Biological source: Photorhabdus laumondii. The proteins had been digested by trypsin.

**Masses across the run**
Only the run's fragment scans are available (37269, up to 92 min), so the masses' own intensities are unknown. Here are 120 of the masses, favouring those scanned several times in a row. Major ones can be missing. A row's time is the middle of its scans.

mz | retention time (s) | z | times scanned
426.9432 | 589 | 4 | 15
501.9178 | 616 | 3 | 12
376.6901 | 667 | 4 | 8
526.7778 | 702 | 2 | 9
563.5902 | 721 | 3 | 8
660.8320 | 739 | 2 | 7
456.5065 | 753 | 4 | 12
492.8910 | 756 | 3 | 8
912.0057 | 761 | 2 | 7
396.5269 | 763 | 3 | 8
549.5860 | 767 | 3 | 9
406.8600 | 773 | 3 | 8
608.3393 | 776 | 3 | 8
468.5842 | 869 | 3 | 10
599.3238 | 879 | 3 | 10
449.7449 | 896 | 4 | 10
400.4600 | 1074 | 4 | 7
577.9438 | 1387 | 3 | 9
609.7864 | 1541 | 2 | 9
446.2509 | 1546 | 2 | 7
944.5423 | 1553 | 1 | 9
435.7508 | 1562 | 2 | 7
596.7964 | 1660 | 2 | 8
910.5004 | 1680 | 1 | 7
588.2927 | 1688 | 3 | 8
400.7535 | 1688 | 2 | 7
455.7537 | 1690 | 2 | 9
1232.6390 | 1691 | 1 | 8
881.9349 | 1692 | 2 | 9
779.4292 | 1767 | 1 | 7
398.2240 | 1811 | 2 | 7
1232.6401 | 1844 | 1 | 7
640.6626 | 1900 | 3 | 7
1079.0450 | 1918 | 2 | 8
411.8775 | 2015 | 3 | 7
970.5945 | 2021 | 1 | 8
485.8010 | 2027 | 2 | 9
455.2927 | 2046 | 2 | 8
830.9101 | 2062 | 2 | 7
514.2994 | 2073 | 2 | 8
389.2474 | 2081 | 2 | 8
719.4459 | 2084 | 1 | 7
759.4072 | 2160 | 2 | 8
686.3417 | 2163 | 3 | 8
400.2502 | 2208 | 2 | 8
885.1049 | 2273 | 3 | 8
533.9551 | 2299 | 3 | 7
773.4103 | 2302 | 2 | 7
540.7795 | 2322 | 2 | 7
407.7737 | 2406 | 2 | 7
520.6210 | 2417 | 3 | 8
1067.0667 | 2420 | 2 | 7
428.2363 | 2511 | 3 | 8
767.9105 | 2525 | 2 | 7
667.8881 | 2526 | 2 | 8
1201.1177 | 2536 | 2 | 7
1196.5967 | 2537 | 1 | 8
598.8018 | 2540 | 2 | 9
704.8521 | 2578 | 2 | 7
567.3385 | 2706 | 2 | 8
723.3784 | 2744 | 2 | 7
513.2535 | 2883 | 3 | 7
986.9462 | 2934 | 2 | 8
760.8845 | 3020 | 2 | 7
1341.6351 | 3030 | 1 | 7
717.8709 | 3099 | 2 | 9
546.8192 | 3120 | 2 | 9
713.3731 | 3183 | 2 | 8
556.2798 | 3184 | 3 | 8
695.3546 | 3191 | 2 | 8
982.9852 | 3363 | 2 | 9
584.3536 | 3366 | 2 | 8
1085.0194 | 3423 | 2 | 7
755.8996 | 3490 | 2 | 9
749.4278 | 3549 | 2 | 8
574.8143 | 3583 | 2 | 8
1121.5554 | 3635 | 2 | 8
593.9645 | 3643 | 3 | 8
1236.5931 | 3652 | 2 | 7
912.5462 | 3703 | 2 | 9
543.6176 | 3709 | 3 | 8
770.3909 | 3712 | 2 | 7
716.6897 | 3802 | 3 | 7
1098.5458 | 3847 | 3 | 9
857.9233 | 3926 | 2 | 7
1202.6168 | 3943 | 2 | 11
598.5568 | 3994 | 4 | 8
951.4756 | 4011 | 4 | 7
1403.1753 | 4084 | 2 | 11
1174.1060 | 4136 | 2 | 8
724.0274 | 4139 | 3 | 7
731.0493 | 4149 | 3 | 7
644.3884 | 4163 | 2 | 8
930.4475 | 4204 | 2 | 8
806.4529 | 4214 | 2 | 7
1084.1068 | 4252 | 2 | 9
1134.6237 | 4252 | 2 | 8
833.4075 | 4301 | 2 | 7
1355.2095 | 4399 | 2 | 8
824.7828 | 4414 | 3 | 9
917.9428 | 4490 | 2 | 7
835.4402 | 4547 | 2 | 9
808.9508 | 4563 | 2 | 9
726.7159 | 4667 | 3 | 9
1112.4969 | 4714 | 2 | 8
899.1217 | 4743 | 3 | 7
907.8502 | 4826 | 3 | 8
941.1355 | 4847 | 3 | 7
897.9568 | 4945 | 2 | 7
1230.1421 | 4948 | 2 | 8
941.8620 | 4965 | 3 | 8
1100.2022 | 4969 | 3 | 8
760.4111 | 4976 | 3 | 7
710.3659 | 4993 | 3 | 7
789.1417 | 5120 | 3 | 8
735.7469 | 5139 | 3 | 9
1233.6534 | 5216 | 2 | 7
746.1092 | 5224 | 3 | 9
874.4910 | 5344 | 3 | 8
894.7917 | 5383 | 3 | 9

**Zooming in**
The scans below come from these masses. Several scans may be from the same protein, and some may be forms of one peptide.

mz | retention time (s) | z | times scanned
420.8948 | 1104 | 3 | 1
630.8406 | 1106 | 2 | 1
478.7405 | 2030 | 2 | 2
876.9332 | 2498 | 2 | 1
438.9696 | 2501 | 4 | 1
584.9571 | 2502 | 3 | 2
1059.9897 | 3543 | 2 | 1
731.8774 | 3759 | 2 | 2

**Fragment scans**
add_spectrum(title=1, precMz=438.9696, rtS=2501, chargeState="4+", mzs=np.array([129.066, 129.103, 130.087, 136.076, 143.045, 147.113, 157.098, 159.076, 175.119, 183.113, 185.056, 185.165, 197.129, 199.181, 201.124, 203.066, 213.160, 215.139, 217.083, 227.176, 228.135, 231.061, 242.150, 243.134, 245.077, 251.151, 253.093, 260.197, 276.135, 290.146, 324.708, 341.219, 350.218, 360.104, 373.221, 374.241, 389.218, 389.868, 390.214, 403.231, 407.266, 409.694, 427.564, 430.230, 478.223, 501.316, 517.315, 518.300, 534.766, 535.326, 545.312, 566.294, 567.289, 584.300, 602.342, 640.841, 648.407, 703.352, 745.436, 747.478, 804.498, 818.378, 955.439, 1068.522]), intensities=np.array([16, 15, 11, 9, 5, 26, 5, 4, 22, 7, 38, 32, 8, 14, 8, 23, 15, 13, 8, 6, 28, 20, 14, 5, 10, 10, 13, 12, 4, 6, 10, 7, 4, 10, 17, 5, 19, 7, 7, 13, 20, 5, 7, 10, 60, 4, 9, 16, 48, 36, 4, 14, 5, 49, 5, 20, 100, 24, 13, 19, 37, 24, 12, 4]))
Putative peptide: DDELIVLHDHYLDR
Probability: 0.99
Close rivals: n/a
Protein: glycerophosphodiester phosphodiesterase (glpQ, A0A6L9JQF9)
Assignments: 478.22 y7^2 | 584.30 y9^2 | 534.77 y8^2 | 818.38 y6 | 703.35 y5 | 203.07 a2 | 175.12 y1 | 231.06 b2 | 640.84 y10^2 | 566.29 y4 | 403.23 y3 | 955.44 y7 | 360.10 b3 | 136.08 immonium Y | 389.87 y9^3 | 427.56 y10^3 | 290.15 y2 | 409.69 y6^2 | 567.29 y4+i | 1068.52 y8 | 350.22 internal-VLH

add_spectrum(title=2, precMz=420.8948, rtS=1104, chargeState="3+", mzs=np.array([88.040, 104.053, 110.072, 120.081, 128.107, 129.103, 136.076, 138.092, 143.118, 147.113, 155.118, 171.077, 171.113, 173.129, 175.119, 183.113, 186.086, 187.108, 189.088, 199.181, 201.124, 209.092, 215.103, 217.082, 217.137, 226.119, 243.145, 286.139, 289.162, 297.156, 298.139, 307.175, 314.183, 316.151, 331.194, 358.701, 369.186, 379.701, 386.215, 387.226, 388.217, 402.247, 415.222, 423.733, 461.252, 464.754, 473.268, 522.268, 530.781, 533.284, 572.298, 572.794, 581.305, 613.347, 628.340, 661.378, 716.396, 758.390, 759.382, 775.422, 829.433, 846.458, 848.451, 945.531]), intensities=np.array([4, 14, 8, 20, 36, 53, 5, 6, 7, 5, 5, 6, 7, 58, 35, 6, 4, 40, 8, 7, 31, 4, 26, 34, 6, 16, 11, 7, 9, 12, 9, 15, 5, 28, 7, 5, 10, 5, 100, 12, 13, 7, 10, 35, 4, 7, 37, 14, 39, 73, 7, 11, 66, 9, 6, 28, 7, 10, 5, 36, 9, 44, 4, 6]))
Putative peptide: VTDVANKFPNR
Probability: 0.99
Close rivals: n/a
Protein: glycerophosphodiester phosphodiesterase (glpQ, A0A6L9JQF9)
Assignments: 386.22 y3 | 533.28 y4 | 581.31 y10^2 | 173.13 a2 | 846.46 y7 | 187.11 internal-DV-CO | 530.78 y9^2 | 473.27 y8^2 | 775.42 y6 | 423.73 y7^2 | 175.12 y1 | 217.08 internal-TD | 201.12 b2 | 661.38 y5 | 316.15 b3 | 215.10 internal-DV | 120.08 immonium F | 522.27 y9-NH3^2 | 388.22 y6^2 | 387.23 a4 | 572.79 y10-NH3^2 | 243.15 internal-NK | 369.19 y3-NH3 | 758.39 y6-NH3 | 415.22 b4 | 829.43 y7-NH3 | 298.14 b3-H2O | 289.16 y2 | 189.09 internal-TD-CO | 286.14 internal-DVA | 143.12 internal-VA-CO | 572.30 y10-H2O^2 | 464.75 y8-NH3^2 | 331.19 y5^2 | 171.11 internal-VA | 945.53 y8 | 183.11 b2-H2O | 314.18 internal-ANK | 759.38 y6-NH3+i | 379.70 y6-NH3^2 | 461.25 internal-ANKF | 186.09 internal-AN | 88.04 immonium D

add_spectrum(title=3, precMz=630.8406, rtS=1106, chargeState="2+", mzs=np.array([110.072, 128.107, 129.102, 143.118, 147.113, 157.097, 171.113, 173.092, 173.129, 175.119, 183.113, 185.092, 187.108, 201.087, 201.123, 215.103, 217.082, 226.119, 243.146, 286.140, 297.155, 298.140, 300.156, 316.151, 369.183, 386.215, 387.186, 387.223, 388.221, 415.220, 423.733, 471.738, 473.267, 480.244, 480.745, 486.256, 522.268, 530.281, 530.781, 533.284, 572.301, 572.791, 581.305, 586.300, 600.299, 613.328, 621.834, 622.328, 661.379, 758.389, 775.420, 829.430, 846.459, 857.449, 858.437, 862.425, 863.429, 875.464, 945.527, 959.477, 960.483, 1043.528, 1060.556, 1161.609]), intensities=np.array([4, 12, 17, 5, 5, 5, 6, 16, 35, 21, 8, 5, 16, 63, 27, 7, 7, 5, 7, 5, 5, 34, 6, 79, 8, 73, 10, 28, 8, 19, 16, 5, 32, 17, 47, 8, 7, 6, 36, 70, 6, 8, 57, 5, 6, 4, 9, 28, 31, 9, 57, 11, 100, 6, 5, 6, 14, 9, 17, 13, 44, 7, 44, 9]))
Same neutral mass as scan 2, in a different charge state and at about the same time. Shared peaks include that scan's y5, y6, y7, y7^2, y8, y8^2, y9^2 and y10^2.
Putative peptide: VTDVANKFPNR
Probability: 0.99
Close rivals: n/a
Protein: glycerophosphodiester phosphodiesterase (glpQ, A0A6L9JQF9)
Assignments: 846.46 y7 | 316.15 b3 | 386.22 y3 | 533.28 y4 | 775.42 y6 | 581.31 y10^2 | 1060.56 y9 | 530.78 y9^2 | 173.13 a2 | 298.14 b3-H2O | 473.27 y8^2 | 661.38 y5 | 387.22 a4 | 622.33 parent-NH3^2 | 201.12 b2 | 175.12 y1 | 415.22 b4 | 945.53 y8 | 187.11 internal-DV-CO | 423.73 y7^2 | 829.43 y7-NH3 | 387.19 internal-TDVA | 758.39 y6-NH3 | 875.46 b8 | 621.83 parent-H2O^2 | 1161.61 y10 | 183.11 b2-H2O | 572.79 y10-NH3^2 | 388.22 a4+i | 486.26 b5 | 243.15 internal-NK | 217.08 internal-TD | 215.10 internal-DV | 522.27 y9-NH3^2 | 1043.53 y9-NH3 | 857.45 b8-H2O | 171.11 internal-VA | 572.30 y10-H2O^2 | 600.30 b6 | 858.44 b8-NH3 | 286.14 internal-DVA | 143.12 internal-VA-CO

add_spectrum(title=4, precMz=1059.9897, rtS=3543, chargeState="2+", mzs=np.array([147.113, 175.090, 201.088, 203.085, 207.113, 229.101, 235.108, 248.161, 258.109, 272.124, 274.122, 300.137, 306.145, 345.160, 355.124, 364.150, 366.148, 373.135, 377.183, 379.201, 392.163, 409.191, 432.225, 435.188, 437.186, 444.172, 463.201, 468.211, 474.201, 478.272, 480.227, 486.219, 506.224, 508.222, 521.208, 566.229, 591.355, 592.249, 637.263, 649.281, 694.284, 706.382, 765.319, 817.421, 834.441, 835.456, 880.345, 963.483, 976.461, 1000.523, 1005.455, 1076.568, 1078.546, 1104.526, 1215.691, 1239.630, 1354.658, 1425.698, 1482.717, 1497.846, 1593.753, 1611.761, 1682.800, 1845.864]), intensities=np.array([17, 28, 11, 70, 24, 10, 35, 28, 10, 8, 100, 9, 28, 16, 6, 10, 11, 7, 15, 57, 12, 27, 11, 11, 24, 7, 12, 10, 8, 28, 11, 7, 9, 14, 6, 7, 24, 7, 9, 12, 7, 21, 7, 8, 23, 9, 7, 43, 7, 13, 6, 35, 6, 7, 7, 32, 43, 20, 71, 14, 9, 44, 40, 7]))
Putative peptide: AMAYAEGADYLEQDLVMTK
Probability: 0.99
Close rivals: n/a
Protein: glycerophosphodiester phosphodiesterase (glpQ, A0A6L9JQF9)
Assignments: 274.12 b3 | 1482.72 y13 | 203.09 b2 | 379.20 y3 | 1611.76 y14 | 1354.66 y11 | 963.48 y8 | 1682.80 y15 | 235.11 internal-AY | 1076.57 y9 | 1239.63 y10 | 175.09 a2 | 248.16 y2 | 478.27 y4 | 306.15 internal-AYA | 409.19 a4 | 437.19 b4 | 207.11 internal-AY-CO | 591.36 y5 | 834.44 y7 | 706.38 y6 | 1425.70 y12 | 147.11 y1 | 508.22 b5 | 366.15 internal-MAY | 480.23 a5 | 435.19 internal-AYAE | 201.09 internal-AE | 364.15 internal-YAE | 258.11 internal-EQ | 1593.75 y14-H2O | 835.46 y7+i | 637.26 b6 | 817.42 y7-NH3 | 694.28 b7 | 373.14 internal-EQD | 486.22 internal-LEQD | 1845.86 y16 | 765.32 b8 | 880.35 b9 | 355.12 internal-EQD-H2O

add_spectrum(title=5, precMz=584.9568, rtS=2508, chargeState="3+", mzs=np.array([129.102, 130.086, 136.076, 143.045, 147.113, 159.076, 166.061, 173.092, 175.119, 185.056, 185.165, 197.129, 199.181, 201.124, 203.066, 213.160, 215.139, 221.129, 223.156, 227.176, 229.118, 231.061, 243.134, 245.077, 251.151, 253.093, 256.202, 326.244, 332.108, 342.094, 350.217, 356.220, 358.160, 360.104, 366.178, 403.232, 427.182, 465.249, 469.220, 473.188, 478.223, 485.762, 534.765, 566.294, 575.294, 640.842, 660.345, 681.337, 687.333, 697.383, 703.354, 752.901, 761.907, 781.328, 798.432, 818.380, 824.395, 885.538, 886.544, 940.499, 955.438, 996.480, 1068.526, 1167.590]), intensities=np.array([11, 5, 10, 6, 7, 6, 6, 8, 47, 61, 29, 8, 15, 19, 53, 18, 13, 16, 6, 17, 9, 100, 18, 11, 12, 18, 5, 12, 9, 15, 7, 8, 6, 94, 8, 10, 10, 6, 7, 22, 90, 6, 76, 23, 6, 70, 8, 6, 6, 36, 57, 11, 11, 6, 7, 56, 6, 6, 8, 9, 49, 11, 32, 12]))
The same neutral mass as scan 1, at another charge and at about the same time. The peaks in common include scan 1's y4, y5, y6, y7, y7^2, y8, y8^2 and y10^2.
Putative peptide: DDELIVLHDHYLDR
Probability: 0.99
Close rivals: n/a
Protein: glycerophosphodiester phosphodiesterase (glpQ, A0A6L9JQF9)
Assignments: 231.06 b2 | 360.10 b3 | 478.22 y7^2 | 534.77 y8^2 | 640.84 y10^2 | 703.35 y5 | 818.38 y6 | 203.07 a2 | 955.44 y7 | 175.12 y1 | 697.38 y11^2 | 1068.53 y8 | 185.17 internal-IV-CO | 566.29 y4 | 473.19 b4 | 201.12 internal-LD-CO | 243.13 internal-EL | 253.09 internal-HD | 213.16 internal-IV | 227.18 internal-LI | 342.09 b3-H2O | 199.18 internal-LI-CO | 215.14 internal-EL-CO | 326.24 internal-LIV | 251.15 internal-LH | 1167.59 y9 | 752.90 y12-H2O^2 | 245.08 internal-DE | 761.91 y12^2 | 136.08 immonium Y | 403.23 y3 | 229.12 internal-LD | 332.11 a3 | 356.22 internal-ELI | 366.18 internal-LHD | 350.22 internal-VLH | 469.22 y7-H2O^2 | 798.43 b7 | 465.25 internal-VLHD | 223.16 internal-LH-CO | 575.29 y9-H2O^2 | 358.16 internal-DEL

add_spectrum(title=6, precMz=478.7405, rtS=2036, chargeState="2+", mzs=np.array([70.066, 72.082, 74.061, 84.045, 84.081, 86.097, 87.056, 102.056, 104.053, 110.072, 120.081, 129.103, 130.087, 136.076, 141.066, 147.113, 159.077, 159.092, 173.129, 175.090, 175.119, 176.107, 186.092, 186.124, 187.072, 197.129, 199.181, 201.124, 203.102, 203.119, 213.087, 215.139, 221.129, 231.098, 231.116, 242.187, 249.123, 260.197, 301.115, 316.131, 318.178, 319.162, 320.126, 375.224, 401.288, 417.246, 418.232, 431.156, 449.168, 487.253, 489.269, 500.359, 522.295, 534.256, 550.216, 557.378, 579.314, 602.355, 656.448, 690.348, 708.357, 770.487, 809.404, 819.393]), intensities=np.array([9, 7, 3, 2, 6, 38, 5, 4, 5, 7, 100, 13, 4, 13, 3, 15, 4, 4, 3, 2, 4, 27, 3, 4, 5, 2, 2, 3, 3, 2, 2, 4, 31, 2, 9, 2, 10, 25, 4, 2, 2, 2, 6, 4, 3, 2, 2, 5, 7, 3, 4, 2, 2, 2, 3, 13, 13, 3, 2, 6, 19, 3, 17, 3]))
Putative peptide: FTEGFDIK
Probability: 0.99
Close rivals: n/a
Protein: glycerophosphodiester phosphodiesterase (glpQ, A0A6L9JQF9)
Assignments: 120.08 immonium F | 86.10 immonium L/I | 221.13 a2 | 260.20 y2 | 708.36 y6 | 809.40 y7 | 147.11 y1 | 579.31 y5 | 129.10 y1-H2O | 249.12 b2 | 231.12 b2-H2O | 449.17 internal-EGFD | 320.13 internal-GFD | 690.35 y6-H2O | 84.08 immonium K-NH3 | 187.07 internal-EG | 375.22 y3 | 102.06 immonium E | 130.09 y1-NH3 | 159.08 internal-EG-CO | 74.06 immonium T | 203.10 internal-TE-CO | 213.09 internal-TE-H2O | 84.05 immonium E-H2O | 522.30 y4 | 242.19 y2-H2O | 231.10 internal-TE

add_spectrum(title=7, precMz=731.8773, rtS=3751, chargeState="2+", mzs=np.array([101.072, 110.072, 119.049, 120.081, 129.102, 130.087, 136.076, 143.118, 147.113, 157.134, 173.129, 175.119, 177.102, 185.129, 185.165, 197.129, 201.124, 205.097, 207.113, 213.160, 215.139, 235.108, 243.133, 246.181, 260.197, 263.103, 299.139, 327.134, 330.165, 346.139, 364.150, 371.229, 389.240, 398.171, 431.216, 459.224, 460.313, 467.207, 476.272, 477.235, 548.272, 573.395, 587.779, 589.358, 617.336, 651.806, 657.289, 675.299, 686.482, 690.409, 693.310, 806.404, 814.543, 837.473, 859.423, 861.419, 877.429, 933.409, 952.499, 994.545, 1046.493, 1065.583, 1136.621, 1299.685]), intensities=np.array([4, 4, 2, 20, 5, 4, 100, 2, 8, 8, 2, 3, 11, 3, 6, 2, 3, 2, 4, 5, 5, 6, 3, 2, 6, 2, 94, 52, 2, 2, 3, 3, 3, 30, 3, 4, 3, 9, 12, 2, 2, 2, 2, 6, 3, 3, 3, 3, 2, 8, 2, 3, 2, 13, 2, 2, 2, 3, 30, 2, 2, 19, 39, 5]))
Putative peptide: YYAIDFTLSEIK
Probability: 0.99
Close rivals: n/a
Protein: glycerophosphodiester phosphodiesterase (glpQ, A0A6L9JQF9)
Assignments: 136.08 immonium Y | 299.14 a2 | 327.13 b2 | 1136.62 y10 | 952.50 y8 | 398.17 b3 | 120.08 immonium F | 1065.58 y9 | 837.47 y7 | 476.27 y4 | 147.11 y1 | 690.41 y6 | 157.13 internal-AI-CO | 235.11 internal-YA | 260.20 y2 | 589.36 y5 | 215.14 internal-TL | 129.10 y1-H2O | 1299.69 y11 | 130.09 y1-NH3 | 207.11 internal-YA-CO | 201.12 internal-LS | 243.13 internal-EI | 364.15 internal-DFT | 371.23 y3-H2O | 185.13 internal-AI | 389.24 y3 | 431.22 internal-TLSE | 263.10 internal-DF | 346.14 internal-DFT-H2O | 330.17 internal-LSE | 197.13 internal-TL-H2O | 477.24 internal-IDFT | 173.13 internal-LS-CO

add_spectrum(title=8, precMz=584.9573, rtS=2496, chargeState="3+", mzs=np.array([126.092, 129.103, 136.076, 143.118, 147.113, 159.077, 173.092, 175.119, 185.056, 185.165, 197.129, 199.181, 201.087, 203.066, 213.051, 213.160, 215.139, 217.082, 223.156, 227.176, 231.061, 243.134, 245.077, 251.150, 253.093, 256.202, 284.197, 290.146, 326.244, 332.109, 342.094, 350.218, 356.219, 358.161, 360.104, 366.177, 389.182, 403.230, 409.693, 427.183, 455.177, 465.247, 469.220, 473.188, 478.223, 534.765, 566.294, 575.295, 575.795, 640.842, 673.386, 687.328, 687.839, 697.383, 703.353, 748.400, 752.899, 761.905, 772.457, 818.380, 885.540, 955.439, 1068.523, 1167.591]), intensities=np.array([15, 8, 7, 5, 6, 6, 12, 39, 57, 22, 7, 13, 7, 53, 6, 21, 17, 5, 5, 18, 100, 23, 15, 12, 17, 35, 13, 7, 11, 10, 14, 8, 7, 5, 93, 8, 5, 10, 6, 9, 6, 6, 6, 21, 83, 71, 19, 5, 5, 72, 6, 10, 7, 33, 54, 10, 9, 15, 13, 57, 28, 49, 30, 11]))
Same neutral mass as scan 1, in a different charge state and at about the same time. The peaks in common include scan 1's y5, y6, y6^2, y7, y7^2, y8, y8^2 and y10^2.
Putative peptide: DDELIVLHDHYLDR
Probability: 0.99
Close rivals: n/a
Protein: glycerophosphodiester phosphodiesterase (glpQ, A0A6L9JQF9)
Assignments: 231.06 b2 | 360.10 b3 | 478.22 y7^2 | 640.84 y10^2 | 534.77 y8^2 | 818.38 y6 | 703.35 y5 | 203.07 a2 | 955.44 y7 | 175.12 y1 | 697.38 y11^2 | 1068.52 y8 | 243.13 internal-EL | 185.17 internal-IV-CO | 213.16 internal-IV | 473.19 b4 | 566.29 y4 | 227.18 internal-LI | 215.14 internal-EL-CO | 253.09 internal-HD | 761.91 y12^2 | 245.08 internal-DE | 342.09 b3-H2O | 199.18 internal-LI-CO | 251.15 internal-LH | 1167.59 y9 | 326.24 internal-LIV | 403.23 y3 | 332.11 a3 | 752.90 y12-H2O^2 | 366.18 internal-LHD | 350.22 internal-VLH | 356.22 internal-ELI | 290.15 y2 | 136.08 immonium Y | 455.18 b4-H2O | 465.25 internal-VLHD | 469.22 y7-H2O^2 | 409.69 y6^2 | 213.05 b2-H2O | 575.80 y9-H2O^2+i | 358.16 internal-DEL | 575.30 y9-H2O^2 | 217.08 internal-DE-CO | 223.16 internal-LH-CO

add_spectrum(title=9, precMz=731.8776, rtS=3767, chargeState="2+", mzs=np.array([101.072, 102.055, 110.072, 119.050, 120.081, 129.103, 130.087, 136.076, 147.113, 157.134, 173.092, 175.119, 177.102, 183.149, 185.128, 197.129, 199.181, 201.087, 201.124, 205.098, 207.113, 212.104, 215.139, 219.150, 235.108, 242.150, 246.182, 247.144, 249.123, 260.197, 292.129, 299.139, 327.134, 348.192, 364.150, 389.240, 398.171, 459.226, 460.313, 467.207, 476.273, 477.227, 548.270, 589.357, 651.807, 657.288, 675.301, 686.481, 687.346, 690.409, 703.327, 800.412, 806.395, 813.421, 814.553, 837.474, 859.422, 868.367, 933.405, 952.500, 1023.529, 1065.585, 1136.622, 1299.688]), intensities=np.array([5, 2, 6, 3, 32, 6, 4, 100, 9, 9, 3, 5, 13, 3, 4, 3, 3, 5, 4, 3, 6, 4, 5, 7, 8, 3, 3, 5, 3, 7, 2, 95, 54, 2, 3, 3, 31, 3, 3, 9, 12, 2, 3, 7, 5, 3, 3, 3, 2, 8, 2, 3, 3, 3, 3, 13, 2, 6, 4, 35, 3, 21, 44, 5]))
Same precursor as scan 7 and at about the same time. Recurring here: that scan's y4, y5, y6, y7, y8, y9, y10 and y11.
Putative peptide: YYAIDFTLSEIK
Probability: 0.99
Close rivals: n/a
Protein: glycerophosphodiester phosphodiesterase (glpQ, A0A6L9JQF9)
Assignments: 136.08 immonium Y | 299.14 a2 | 327.13 b2 | 1136.62 y10 | 952.50 y8 | 120.08 immonium F | 398.17 b3 | 1065.59 y9 | 837.47 y7 | 476.27 y4 | 147.11 y1 | 157.13 internal-AI-CO | 690.41 y6 | 235.11 internal-YA | 589.36 y5 | 260.20 y2 | 129.10 y1-H2O | 207.11 internal-YA-CO | 215.14 internal-TL | 1299.69 y11 | 130.09 y1-NH3 | 185.13 internal-AI | 201.12 internal-LS | 364.15 internal-DFT | 389.24 y3 | 249.12 internal-FT | 197.13 internal-TL-H2O | 348.19 internal-YAI | 102.06 immonium E

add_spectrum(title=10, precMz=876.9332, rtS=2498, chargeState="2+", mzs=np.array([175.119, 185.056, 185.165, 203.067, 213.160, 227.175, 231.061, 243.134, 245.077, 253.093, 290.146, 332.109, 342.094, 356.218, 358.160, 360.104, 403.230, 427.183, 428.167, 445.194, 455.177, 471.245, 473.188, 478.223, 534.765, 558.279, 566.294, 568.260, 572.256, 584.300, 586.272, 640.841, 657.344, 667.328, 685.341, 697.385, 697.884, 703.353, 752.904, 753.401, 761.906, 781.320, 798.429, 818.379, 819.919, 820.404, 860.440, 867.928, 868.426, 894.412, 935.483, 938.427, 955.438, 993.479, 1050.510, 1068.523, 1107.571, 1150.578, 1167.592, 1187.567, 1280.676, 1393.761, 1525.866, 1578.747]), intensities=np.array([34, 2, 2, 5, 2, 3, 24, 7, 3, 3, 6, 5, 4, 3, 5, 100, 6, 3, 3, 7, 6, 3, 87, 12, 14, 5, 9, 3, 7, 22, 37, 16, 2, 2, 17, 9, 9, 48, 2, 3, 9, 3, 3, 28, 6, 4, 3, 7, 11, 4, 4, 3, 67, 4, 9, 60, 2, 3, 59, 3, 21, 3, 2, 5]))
Same neutral mass as scan 8, at another charge and at about the same time. The peaks in common include scan 8's y7, y7^2, y8, y8^2, y9, y10^2, y11^2 and y12^2.
Putative peptide: DDELIVLHDHYLDR
Probability: 0.99
Close rivals: n/a
Protein: glycerophosphodiester phosphodiesterase (glpQ, A0A6L9JQF9)
Assignments: 360.10 b3 | 473.19 b4 | 955.44 y7 | 1068.52 y8 | 1167.59 y9 | 703.35 y5 | 586.27 b5 | 175.12 y1 | 818.38 y6 | 231.06 b2 | 584.30 y9^2 | 1280.68 y10 | 685.34 b6 | 640.84 y10^2 | 534.77 y8^2 | 478.22 y7^2 | 868.43 parent-NH3^2 | 697.88 y11^2+i | 566.29 y4 | 761.91 y12^2 | 1050.51 b9 | 697.39 y11^2 | 243.13 internal-EL | 445.19 a4 | 867.93 parent-H2O^2 | 455.18 b4-H2O | 403.23 y3 | 290.15 y2 | 358.16 internal-DEL | 1578.75 b13 | 332.11 a3 | 558.28 a5 | 203.07 a2 | 935.48 b8 | 342.09 b3-H2O | 753.40 y12-H2O^2+i | 356.22 internal-ELI | 798.43 b7 | 227.18 internal-LI | 1187.57 b10 | 471.25 internal-DELI | 568.26 b5-H2O | 1393.76 y11 | 245.08 internal-DE | 253.09 internal-HD | 657.34 a6 | 667.33 b6-H2O | 213.16 internal-IV | 185.17 internal-IV-CO | 752.90 y12-H2O^2

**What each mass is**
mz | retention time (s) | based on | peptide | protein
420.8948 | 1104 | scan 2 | VTDVANKFPNR | glpQ
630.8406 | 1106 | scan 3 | VTDVANKFPNR | glpQ
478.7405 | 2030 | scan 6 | FTEGFDIK | glpQ
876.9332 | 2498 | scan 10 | DDELIVLHDHYLDR | glpQ
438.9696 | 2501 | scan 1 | DDELIVLHDHYLDR | glpQ
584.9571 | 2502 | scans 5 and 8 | DDELIVLHDHYLDR | glpQ
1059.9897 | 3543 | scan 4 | AMAYAEGADYLEQDLVMTK | glpQ
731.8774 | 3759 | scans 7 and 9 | YYAIDFTLSEIK | glpQ

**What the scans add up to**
- Scans 1, 2, 3, 4, 5, 6, 7, 8, 9 and 10: 5 peptides of glycerophosphodiester phosphodiesterase (glpQ, A0A6L9JQF9). These scans cover residues 48-91, 98-109 and 113-120 of its 358 residues.